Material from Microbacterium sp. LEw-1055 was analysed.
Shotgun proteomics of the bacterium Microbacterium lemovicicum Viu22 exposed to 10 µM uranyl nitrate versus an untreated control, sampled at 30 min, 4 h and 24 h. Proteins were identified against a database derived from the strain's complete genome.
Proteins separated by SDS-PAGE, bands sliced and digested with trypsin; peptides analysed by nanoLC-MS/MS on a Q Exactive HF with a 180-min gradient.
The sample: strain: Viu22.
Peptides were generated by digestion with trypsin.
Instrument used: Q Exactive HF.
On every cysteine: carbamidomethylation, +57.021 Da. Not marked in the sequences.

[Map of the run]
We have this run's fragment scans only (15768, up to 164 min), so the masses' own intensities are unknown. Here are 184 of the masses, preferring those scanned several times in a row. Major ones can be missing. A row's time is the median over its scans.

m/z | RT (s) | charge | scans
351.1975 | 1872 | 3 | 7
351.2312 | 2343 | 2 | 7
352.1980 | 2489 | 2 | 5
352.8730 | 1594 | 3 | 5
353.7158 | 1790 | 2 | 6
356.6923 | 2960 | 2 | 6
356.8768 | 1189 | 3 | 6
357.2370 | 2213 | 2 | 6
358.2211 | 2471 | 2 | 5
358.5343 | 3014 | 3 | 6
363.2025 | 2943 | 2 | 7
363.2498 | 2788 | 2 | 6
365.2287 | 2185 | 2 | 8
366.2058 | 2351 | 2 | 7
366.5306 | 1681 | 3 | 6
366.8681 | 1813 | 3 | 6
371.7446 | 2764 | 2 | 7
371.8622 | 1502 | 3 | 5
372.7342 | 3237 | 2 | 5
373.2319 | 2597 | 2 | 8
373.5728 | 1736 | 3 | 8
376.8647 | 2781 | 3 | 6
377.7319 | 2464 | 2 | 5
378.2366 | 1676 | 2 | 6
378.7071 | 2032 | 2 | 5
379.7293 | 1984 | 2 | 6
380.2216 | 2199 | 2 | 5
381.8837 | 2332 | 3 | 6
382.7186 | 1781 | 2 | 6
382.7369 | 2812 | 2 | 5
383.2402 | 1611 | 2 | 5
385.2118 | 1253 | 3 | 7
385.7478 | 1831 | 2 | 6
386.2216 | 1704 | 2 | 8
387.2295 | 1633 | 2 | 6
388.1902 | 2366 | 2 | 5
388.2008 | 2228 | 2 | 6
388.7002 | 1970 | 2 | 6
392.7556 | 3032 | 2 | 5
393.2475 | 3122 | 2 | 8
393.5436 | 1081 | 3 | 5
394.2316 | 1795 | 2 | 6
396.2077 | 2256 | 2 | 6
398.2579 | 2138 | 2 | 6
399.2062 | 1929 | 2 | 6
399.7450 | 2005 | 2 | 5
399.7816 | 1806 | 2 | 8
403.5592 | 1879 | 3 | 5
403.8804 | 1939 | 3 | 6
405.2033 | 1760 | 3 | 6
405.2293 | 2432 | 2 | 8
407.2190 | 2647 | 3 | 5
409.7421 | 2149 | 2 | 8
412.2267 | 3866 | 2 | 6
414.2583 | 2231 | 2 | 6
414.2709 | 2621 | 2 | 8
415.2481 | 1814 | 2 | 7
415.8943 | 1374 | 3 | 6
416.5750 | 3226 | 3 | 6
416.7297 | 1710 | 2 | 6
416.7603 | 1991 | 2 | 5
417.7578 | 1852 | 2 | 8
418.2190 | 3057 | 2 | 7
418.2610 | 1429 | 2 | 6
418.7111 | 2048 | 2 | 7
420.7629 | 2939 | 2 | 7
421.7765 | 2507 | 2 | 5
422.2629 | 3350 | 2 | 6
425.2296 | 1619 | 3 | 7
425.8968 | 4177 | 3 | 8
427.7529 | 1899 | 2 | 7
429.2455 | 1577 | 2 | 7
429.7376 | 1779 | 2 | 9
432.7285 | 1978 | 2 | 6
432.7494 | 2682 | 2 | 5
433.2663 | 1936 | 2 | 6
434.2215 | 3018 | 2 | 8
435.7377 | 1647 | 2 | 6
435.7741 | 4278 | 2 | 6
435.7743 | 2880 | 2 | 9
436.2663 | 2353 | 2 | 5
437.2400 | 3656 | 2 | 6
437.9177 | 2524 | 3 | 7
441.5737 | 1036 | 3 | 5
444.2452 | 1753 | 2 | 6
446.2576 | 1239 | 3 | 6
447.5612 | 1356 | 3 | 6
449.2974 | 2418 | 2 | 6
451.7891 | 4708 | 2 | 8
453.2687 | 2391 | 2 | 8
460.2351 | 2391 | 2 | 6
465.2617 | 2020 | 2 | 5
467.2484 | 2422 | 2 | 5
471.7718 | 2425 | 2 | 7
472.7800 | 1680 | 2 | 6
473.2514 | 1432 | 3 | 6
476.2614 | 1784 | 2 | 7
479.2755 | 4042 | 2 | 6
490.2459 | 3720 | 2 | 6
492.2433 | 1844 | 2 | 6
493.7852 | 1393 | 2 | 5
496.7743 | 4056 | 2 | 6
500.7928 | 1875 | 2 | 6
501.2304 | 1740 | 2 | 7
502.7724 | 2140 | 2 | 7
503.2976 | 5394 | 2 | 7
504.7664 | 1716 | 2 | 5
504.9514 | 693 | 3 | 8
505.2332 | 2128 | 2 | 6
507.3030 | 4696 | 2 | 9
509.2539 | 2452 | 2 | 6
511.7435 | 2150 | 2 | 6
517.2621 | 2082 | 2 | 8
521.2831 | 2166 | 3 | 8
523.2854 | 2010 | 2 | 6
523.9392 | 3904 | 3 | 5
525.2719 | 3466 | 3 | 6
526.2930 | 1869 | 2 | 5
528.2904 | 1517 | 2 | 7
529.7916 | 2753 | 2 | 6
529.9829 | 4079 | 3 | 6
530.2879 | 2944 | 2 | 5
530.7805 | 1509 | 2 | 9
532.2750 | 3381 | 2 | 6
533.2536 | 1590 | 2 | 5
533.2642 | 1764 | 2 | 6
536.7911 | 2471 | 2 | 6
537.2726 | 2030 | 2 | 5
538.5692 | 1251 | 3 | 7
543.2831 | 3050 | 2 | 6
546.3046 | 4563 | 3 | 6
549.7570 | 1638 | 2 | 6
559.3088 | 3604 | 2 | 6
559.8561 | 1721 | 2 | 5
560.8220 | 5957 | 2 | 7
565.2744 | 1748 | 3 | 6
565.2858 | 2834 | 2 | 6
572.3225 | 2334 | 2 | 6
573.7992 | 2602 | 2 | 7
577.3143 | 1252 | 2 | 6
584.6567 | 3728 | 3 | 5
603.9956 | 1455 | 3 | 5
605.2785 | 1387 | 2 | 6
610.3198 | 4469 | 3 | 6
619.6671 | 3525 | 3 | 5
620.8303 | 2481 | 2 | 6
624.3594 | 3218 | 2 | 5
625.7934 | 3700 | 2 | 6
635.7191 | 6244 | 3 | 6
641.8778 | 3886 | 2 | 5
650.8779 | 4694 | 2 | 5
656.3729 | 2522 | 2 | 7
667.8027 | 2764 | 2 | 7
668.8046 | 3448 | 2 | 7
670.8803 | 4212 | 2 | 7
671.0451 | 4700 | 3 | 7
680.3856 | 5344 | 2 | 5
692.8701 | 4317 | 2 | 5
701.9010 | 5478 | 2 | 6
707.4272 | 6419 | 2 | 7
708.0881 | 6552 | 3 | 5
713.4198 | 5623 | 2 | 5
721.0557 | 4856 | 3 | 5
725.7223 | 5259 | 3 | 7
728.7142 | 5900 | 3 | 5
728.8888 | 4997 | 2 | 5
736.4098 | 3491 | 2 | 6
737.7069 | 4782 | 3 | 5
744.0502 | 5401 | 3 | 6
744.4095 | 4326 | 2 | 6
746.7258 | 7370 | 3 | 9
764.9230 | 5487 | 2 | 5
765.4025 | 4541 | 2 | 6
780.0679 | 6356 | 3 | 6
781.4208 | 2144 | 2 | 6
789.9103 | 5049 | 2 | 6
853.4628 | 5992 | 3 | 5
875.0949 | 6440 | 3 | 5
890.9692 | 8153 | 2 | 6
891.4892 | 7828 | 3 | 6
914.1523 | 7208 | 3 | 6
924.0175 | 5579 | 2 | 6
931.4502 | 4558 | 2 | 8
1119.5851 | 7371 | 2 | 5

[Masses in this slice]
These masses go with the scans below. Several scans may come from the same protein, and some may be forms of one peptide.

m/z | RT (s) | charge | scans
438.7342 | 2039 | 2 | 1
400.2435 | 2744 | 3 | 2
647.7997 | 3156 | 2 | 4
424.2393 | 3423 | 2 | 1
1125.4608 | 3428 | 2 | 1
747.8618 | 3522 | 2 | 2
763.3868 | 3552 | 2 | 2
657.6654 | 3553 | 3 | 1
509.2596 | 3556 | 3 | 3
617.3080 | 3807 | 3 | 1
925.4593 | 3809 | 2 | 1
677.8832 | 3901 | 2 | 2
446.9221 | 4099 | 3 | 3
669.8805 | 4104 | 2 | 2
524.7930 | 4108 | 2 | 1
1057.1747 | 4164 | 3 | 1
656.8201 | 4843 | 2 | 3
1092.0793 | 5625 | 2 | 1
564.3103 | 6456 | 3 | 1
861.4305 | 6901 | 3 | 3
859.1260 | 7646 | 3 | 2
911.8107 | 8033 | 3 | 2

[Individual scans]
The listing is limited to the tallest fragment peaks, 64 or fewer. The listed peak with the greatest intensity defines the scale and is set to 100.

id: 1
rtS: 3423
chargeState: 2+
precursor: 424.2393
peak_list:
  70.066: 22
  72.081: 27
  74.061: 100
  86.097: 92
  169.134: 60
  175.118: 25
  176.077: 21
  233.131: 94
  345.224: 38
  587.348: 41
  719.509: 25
Labelled peaks: 233.131 [a(2)]; 86.097 [imm(L/I)]; 587.348 [y(5)]; 345.224 [y(3)]; 175.118 [y(1)]
First choice: M[+15.9949]IELGLR
Match probability: 0.95
From: Cell division protein FtsZ (ftsZ, A0A147F7M2, Microbacterium testaceum)

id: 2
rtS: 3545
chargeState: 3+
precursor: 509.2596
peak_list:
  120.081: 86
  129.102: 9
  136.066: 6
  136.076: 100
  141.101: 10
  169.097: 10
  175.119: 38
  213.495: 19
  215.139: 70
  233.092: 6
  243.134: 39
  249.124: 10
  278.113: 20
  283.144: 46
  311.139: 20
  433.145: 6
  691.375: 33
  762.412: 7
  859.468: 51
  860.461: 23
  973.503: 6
Labelled peaks: 136.076 [imm(Y)]; 120.081 [imm(F)]; 215.139 [a(2)]; 859.468 [y(8)]; 283.144 [internal FY-CO]; 243.134 [b(2)]; 175.119 [y(1)]; 691.375 [y(6)]; 278.113 [internal YN]; 311.139 [internal FY]; 169.097 [internal PA]; 141.101 [internal PA-CO]; 762.412 [y(7)]; 973.503 [y(9)]
First choice: LEFYNPASSVKDR
Match probability: 0.99
From: Cysteine synthase (RSA3_12600, A0A147F5J4, Microbacterium testaceum)

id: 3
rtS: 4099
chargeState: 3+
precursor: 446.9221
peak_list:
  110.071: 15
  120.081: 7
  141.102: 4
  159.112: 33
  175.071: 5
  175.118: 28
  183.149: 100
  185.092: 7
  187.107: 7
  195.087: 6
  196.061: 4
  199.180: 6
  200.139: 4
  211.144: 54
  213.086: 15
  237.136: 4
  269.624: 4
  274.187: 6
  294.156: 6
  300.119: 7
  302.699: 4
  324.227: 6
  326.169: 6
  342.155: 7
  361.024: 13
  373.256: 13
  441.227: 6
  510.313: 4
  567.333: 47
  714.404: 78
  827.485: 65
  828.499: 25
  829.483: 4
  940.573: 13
Labelled peaks: 183.149 [internal PI-CO]; 714.404 [y(6)]; 827.485 [y(7)]; 211.144 [internal PI]; 567.333 [y(5)]; 159.112 [a(2)]; 175.118 [y(1)]; 110.071 [imm(H)]; 213.086 [internal DP]; 940.573 [y(8)]; 373.256 [y(3)]; 185.092 [internal DP-CO]; 342.155 [internal FGH]; 120.081 [imm(F)]; 300.119 [internal SDP]; 187.107 [b(2)]; 326.169 [internal DPI]; 274.187 [y(2)]; 441.227 [internal FGHV]; 294.156 [internal GHV]; 324.227 [internal PII]; 195.087 [internal GH]; 510.313 [y(4)]; 237.136 [internal HV]
First choice: VSDPIIFGHVVR
Match probability: 0.99

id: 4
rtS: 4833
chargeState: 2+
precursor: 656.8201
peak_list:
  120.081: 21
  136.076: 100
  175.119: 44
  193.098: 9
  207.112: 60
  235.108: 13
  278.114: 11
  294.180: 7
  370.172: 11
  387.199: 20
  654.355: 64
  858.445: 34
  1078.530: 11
Labelled peaks: 136.076 [imm(Y)]; 654.355 [y(6)]; 207.112 [a(2)]; 175.119 [y(1)]; 858.445 [y(8)]; 120.081 [imm(F)]; 387.199 [y(3)]; 235.108 [b(2)]; 1078.530 [y(10)]; 278.114 [internal GYG]; 370.172 [y(3)-NH3]
First choice: AYGYGFPGIPDR
Match probability: 0.90

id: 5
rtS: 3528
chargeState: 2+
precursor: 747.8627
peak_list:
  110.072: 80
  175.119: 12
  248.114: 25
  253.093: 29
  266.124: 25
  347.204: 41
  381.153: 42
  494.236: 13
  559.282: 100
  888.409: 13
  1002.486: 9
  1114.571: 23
Labelled peaks: 559.282 [y(5)]; 110.072 [imm(H)]; 381.153 [b(4)]; 347.204 [y(3)]; 253.093 [internal HD]; 266.124 [b(3)]; 248.114 [b(3)-H2O]; 1114.571 [y(10)]; 888.409 [y(8)]; 494.236 [b(5)]; 175.119 [y(1)]
First choice: GAHDLLDVDPDATR
Match probability: 0.99

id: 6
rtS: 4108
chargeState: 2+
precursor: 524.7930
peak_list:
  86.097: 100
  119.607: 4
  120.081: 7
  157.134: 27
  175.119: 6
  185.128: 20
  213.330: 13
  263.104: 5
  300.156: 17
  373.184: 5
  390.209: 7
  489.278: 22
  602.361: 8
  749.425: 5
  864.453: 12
Labelled peaks: 86.097 [imm(L/I)]; 157.134 [a(2)]; 489.278 [y(4)]; 185.128 [b(2)]; 300.156 [b(3)]; 864.453 [y(7)]; 602.361 [y(5)]; 120.081 [imm(F)]; 390.209 [y(3)]; 175.119 [y(1)]; 263.104 [internal DF]; 373.184 [y(3)-NH3]; 749.425 [y(6)]
First choice: LADFLVSQR
Match probability: 0.99

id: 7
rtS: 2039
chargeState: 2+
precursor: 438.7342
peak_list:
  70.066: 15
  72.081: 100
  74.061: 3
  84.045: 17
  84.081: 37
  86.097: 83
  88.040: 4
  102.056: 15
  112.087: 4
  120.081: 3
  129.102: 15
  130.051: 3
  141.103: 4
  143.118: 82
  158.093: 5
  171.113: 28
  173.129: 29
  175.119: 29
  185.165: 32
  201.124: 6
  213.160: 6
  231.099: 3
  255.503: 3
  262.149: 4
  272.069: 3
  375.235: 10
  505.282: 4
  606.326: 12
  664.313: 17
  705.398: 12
Labelled peaks: 72.081 [imm(V)]; 86.097 [imm(L/I)]; 185.165 [a(2)]; 173.129 [internal LS-CO]; 175.119 [y(1)]; 664.313 [y(5)]; 84.045 [imm(E-H2O)]; 102.056 [imm(E)]; 375.235 [y(3)]; 213.160 [b(2)]; 201.124 [internal LS]; 158.093 [y(1)-NH3]; 112.087 [imm(R-NH3)]; 262.149 [y(2)]
First choice: LVECLSR
Match probability: 0.90

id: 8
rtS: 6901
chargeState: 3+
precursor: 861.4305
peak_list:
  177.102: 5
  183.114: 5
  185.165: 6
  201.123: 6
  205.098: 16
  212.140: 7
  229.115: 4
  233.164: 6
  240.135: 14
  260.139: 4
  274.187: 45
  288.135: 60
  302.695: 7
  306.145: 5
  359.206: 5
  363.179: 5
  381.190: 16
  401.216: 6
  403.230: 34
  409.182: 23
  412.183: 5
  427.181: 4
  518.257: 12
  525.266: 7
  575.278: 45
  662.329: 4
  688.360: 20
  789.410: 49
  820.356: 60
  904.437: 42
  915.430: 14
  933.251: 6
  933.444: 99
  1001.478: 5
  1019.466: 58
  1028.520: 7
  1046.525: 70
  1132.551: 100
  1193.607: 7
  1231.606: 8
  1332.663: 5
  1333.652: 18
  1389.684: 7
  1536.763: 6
Labelled peaks: 1132.551 [y(10)]; 933.444 [b(9)]; 1046.525 [b(10)]; 820.356 [b(8)]; 288.135 [internal FGT-H2O]; 1019.466 [y(9)]; 789.410 [y(7)]; 274.187 [y(2)]; 575.278 [y(5)]; 904.437 [y(8)]; 403.230 [y(3)]; 409.182 [b(4)]; 688.360 [y(6)]; 1333.652 [b(13)-H2O]; 205.098 [b(4)²⁺]; 381.190 [a(4)]; 915.430 [b(9)-H2O]; 518.257 [y(4)]; 1231.606 [y(11)]; 1389.684 [y(13)]; 1028.520 [b(10)-H2O]; 525.266 [internal PEANI]; 1536.763 [y(14)]; 201.123 [internal TV]; 306.145 [internal FGT]; 412.183 [internal PEAN]; 183.114 [internal TV-H2O]; 1332.663 [y(12)]
First choice: EAAHPEANIIFGTVIDDTLGDEVR
Match probability: 0.99
From: Cell division protein FtsZ (ftsZ, A0A147F7M2, Microbacterium testaceum)

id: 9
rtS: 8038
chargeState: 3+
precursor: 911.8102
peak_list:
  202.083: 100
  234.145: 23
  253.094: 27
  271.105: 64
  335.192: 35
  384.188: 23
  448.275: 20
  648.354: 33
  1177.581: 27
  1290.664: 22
Labelled peaks: 202.083 [b(2)]; 271.105 [b(3)-H2O]; 335.192 [y(3)]; 648.354 [y(6)]; 1177.581 [y(11)]; 384.188 [b(4)-H2O]; 234.145 [y(2)]; 1290.664 [y(12)]; 448.275 [y(4)]
First choice: NSSILETLRDTNVLSDDLVAELTSK
Match probability: 0.90

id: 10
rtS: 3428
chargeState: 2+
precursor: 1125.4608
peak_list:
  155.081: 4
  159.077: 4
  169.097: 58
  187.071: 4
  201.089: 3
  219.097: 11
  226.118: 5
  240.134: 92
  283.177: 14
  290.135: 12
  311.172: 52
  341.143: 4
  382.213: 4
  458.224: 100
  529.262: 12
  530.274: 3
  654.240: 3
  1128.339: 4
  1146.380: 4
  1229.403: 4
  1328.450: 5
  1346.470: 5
Labelled peaks: none
First choice: no peptide assigned

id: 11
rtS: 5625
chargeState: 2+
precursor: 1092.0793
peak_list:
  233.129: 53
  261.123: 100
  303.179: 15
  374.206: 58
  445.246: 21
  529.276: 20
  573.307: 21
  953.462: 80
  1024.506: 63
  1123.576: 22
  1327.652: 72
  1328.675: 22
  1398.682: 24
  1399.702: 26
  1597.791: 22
Labelled peaks: 261.123 [internal PY]; 953.462 [y(8)]; 1327.652 [y(12)]; 1024.506 [y(9)]; 374.206 [internal PYL]; 233.129 [internal PY-CO]; 1398.682 [y(13)]; 1123.576 [y(10)]; 1597.791 [y(15)]; 445.246 [internal PYLA]; 529.276 [y(4)]; 303.179 [y(2)]
First choice: IVPYLAQAGFVAPEPTPEQR
Match probability: 0.90

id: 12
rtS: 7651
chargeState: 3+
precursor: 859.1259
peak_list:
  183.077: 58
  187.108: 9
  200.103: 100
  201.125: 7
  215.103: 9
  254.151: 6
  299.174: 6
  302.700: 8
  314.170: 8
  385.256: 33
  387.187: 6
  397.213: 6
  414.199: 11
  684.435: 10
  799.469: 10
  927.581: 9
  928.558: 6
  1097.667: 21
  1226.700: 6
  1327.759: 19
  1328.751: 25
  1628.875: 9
Labelled peaks: 200.103 [b(2)]; 183.077 [b(2)-NH3]; 385.256 [y(3)]; 1328.751 [y(12) isotope]; 1097.667 [y(10)]; 1327.759 [y(12)]; 414.199 [b(4)]; 684.435 [y(6)]; 799.469 [y(7)]; 215.103 [internal VD]; 1628.875 [y(15)]; 187.108 [internal SV]; 314.170 [internal VDV]; 201.125 [internal SL]; 1226.700 [y(11)]; 387.187 [internal SLAD]; 299.174 [b(3)]
First choice: AQVDVYSLADSVTEGLKDVTVPLR
Match probability: 0.90

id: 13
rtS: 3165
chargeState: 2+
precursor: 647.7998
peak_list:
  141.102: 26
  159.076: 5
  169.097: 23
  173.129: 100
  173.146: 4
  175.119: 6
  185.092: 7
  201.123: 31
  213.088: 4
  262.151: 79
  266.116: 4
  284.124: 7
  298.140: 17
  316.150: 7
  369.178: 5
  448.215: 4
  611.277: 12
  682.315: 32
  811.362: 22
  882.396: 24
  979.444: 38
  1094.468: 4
Labelled peaks: 173.129 [a(2)]; 262.151 [y(2)]; 979.444 [y(9)]; 682.315 [y(6)]; 201.123 [b(2)]; 141.102 [internal PA-CO]; 882.396 [y(8)]; 169.097 [internal PA]; 811.362 [y(7)]; 298.140 [b(3)-H2O]; 611.277 [y(5)]; 316.150 [b(3)]; 185.092 [internal DP-CO]; 284.124 [internal DPA]; 175.119 [y(1)]; 369.178 [internal PAEA]; 1094.468 [y(10)]; 448.215 [y(4)]; 213.088 [internal DP]
First choice: SLDPAEAYADSR
Match probability: 0.99

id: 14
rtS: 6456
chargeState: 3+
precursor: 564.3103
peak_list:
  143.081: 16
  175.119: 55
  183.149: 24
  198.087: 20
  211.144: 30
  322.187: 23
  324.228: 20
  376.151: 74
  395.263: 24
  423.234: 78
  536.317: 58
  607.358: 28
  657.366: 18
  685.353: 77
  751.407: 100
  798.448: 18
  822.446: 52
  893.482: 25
Labelled peaks: 751.407 [y(7)]; 423.234 [y(3)]; 685.353 [b(6)]; 376.151 [internal PYD]; 536.317 [y(4)]; 175.119 [y(1)]; 822.446 [y(8)]; 211.144 [internal PL]; 607.358 [y(5)]; 893.482 [y(9)]; 183.149 [internal PL-CO]; 395.263 [internal PLIA]; 322.187 [y(2)]; 324.228 [internal PLI]; 798.448 [b(7)]; 657.366 [y(13)-H2O²⁺]; 143.081 [internal AA]
First choice: VPYDPLIAAGSAITFR
Match probability: 0.99

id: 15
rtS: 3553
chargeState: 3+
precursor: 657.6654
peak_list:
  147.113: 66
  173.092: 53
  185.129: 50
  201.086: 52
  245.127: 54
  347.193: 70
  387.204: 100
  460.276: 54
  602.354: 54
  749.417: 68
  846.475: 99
Labelled peaks: 387.204 [internal PFAA]; 846.475 [y(8)]; 347.193 [y(3)]; 749.417 [y(7)]; 147.113 [y(1)]; 602.354 [y(6)]; 460.276 [y(4)]; 245.127 [internal PF]; 173.092 [a(2)]; 201.086 [b(2)]; 185.129 [internal AI]
First choice: AEKHGDLTEGSPFAAIAEK
Match probability: 0.90

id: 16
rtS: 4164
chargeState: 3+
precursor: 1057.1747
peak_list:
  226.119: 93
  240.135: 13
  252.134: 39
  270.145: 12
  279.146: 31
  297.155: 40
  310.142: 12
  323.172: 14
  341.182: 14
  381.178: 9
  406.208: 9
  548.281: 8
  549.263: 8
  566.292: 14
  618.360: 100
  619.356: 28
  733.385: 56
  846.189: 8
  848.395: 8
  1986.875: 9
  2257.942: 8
Labelled peaks: 618.360 [y(6)]; 226.119 [internal PQ]; 733.385 [y(7)]; 297.155 [b(3)]; 252.134 [internal PTA-H2O]; 279.146 [b(3)-H2O]; 341.182 [internal TAPA]; 323.172 [internal PQP]; 566.292 [b(6)]; 240.135 [internal APA]; 270.145 [internal PTA]; 548.281 [b(6)-H2O]; 549.263 [b(6)-NH3]; 848.395 [y(8)]
First choice: APQPTAPAAATESSSTEPWGRVEDDGTVSVR
Match probability: 0.60

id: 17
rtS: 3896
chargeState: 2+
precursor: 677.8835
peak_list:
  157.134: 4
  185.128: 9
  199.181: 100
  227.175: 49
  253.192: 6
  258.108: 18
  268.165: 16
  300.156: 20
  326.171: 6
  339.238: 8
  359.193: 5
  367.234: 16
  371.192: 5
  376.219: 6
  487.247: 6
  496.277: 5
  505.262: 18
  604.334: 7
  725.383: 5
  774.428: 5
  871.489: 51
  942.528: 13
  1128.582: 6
Labelled peaks: 199.181 [a(2)]; 871.489 [y(8)]; 227.175 [b(2)]; 300.156 [internal LAD]; 505.262 [y(4)]; 258.108 [internal EQ]; 367.234 [internal PGLV]; 268.165 [internal PGL]; 942.528 [y(9)]; 185.128 [internal LA]; 604.334 [y(5)]; 487.247 [y(4)-H2O]; 376.219 [y(3)]; 1128.582 [y(11)]; 371.192 [internal LADA]; 496.277 [internal PGLVE]; 774.428 [y(7)]; 359.193 [y(3)-NH3]; 157.134 [internal LA-CO]
First choice: LLADAPGLVEQTK
Match probability: 0.99

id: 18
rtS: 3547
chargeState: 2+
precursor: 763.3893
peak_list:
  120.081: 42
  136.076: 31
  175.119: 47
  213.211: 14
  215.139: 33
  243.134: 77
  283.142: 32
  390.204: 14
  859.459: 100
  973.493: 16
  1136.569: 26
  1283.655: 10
Same neutral mass as scan 2, at another charge and at about the same time. Recurring here: scan 2's b(2), y(1), y(8) and y(9).
Labelled peaks: 859.459 [y(8)]; 243.134 [b(2)]; 175.119 [y(1)]; 120.081 [imm(F)]; 215.139 [a(2)]; 283.142 [internal NPA]; 136.076 [imm(Y)]; 1136.569 [y(10)]; 973.493 [y(9)]; 390.204 [b(3)]; 1283.655 [y(11)]
First choice: LEFYNPASSVKDR
Match probability: 0.90
From: Cysteine synthase (RSA3_12600, A0A147F5J4, Microbacterium testaceum)

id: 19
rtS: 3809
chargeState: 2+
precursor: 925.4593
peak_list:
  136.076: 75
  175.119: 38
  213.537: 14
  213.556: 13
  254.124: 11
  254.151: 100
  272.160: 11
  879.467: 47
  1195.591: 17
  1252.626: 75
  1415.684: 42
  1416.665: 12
Labelled peaks: 254.151 [b(3)-H2O]; 1252.626 [y(12)]; 136.076 [imm(Y)]; 879.467 [y(7)]; 1415.684 [y(13)]; 175.119 [y(1)]; 272.160 [b(3)]
First choice: GTIYYGGSATPIHIEDR
Match probability: 0.90

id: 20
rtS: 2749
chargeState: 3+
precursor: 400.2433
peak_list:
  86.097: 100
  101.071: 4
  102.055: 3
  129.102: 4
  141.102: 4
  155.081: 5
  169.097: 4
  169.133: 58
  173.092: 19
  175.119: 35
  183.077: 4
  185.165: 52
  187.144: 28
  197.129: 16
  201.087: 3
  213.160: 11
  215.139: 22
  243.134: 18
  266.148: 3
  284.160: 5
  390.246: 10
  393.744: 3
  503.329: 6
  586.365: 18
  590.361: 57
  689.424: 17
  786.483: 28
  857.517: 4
Labelled peaks: 86.097 [imm(L/I)]; 169.133 [internal PV-CO]; 590.361 [y(5)]; 185.165 [a(2)]; 175.119 [y(1)]; 786.483 [y(7)]; 215.139 [internal LE-CO]; 173.092 [internal EA-CO]; 243.134 [internal LE]; 689.424 [y(6)]; 197.129 [internal PV]; 213.160 [b(2)]; 390.246 [y(3)]; 503.329 [y(4)]; 284.160 [internal PVS]; 169.097 [internal AP]; 857.517 [y(8)]; 141.102 [internal AP-CO]; 183.077 [internal EA-H2O]; 393.744 [y(7)²⁺]; 266.148 [internal PVS-H2O]; 102.055 [imm(E)]; 201.087 [internal EA]
First choice: VLEAPVSLSKR
Match probability: 0.99

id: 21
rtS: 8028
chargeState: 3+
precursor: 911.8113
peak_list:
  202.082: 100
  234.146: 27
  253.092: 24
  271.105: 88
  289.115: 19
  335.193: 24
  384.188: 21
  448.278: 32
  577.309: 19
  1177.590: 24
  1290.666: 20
Same precursor as scan 9 and at about the same time. Recurring here: that scan's b(2), y(2), y(3), y(4), y(11) and y(12).
Labelled peaks: 202.082 [b(2)]; 271.105 [b(3)-H2O]; 448.278 [y(4)]; 234.146 [y(2)]; 335.193 [y(3)]; 1177.590 [y(11)]; 384.188 [b(4)-H2O]; 1290.666 [y(12)]; 289.115 [b(3)]; 577.309 [y(5)]
First choice: NSSILETLRDTNVLSDDLVAELTSK
Match probability: 0.90

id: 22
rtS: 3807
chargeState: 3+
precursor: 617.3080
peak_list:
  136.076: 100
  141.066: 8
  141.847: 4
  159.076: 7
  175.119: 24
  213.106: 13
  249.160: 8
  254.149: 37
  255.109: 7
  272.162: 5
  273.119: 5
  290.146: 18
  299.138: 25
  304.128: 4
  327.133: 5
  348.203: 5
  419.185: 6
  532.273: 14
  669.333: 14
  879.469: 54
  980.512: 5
Same neutral mass as scan 19, in a different charge state and at about the same time. Shared peaks include scan 19's b(3), y(1) and y(7).
Labelled peaks: 136.076 [imm(Y)]; 879.469 [y(7)]; 254.149 [b(3)-H2O]; 299.138 [internal YY-CO]; 175.119 [y(1)]; 290.146 [y(2)]; 532.273 [y(4)]; 669.333 [y(5)]; 141.066 [b(2)-H2O]; 159.076 [b(2)]; 419.185 [y(3)]; 327.133 [internal YY]; 980.512 [y(8)]; 348.203 [internal PIH]; 273.119 [y(2)-NH3]; 272.162 [b(3)]
First choice: GTIYYGGSATPIHIEDR
Match probability: 0.99

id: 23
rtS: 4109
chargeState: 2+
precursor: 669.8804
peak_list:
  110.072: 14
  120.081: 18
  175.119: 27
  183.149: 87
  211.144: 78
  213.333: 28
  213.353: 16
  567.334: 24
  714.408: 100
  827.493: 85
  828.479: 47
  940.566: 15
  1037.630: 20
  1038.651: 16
The same neutral mass as scan 3, at another charge and at about the same time. The peaks in common include that scan's y(1), y(5), y(6), y(7) and y(8).
Labelled peaks: 714.408 [y(6)]; 183.149 [internal PI-CO]; 827.493 [y(7)]; 211.144 [internal PI]; 175.119 [y(1)]; 567.334 [y(5)]; 1037.630 [y(9)]; 120.081 [imm(F)]; 940.566 [y(8)]; 110.072 [imm(H)]
First choice: VSDPIIFGHVVR
Match probability: 0.99

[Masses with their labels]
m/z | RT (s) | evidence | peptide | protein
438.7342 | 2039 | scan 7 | LVECLSR | -
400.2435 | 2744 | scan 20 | VLEAPVSLSKR | -
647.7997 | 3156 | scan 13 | SLDPAEAYADSR | -
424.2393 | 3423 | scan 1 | M[+15.9949]IELGLR | ftsZ
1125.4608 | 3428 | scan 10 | no label | -
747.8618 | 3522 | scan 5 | GAHDLLDVDPDATR | -
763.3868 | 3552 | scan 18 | LEFYNPASSVKDR | Cysteine synthase (A0A147F5J4)
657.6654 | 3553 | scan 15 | AEKHGDLTEGSPFAAIAEK | -
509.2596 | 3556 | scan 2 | LEFYNPASSVKDR | Cysteine synthase (A0A147F5J4)
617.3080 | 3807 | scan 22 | GTIYYGGSATPIHIEDR | -
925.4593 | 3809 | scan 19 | GTIYYGGSATPIHIEDR | -
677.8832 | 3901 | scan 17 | LLADAPGLVEQTK | -
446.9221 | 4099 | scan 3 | VSDPIIFGHVVR | -
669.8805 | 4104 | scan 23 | VSDPIIFGHVVR | -
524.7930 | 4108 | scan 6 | LADFLVSQR | -
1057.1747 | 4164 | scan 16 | APQPTAPAAATESSSTEPWGRVEDDGTVSVR (uncertain) | -
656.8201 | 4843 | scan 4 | AYGYGFPGIPDR | -
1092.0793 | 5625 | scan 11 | IVPYLAQAGFVAPEPTPEQR | -
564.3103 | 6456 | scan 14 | VPYDPLIAAGSAITFR | -
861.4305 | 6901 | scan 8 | EAAHPEANIIFGTVIDDTLGDEVR | ftsZ
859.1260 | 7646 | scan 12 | AQVDVYSLADSVTEGLKDVTVPLR | -
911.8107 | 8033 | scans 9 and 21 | NSSILETLRDTNVLSDDLVAELTSK | -

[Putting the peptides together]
- Scans 1 and 8: 2 peptides of Cell division protein FtsZ (ftsZ, A0A147F7M2, Microbacterium testaceum). These scans cover residues 27-33 and 281-304 of its 395 residues.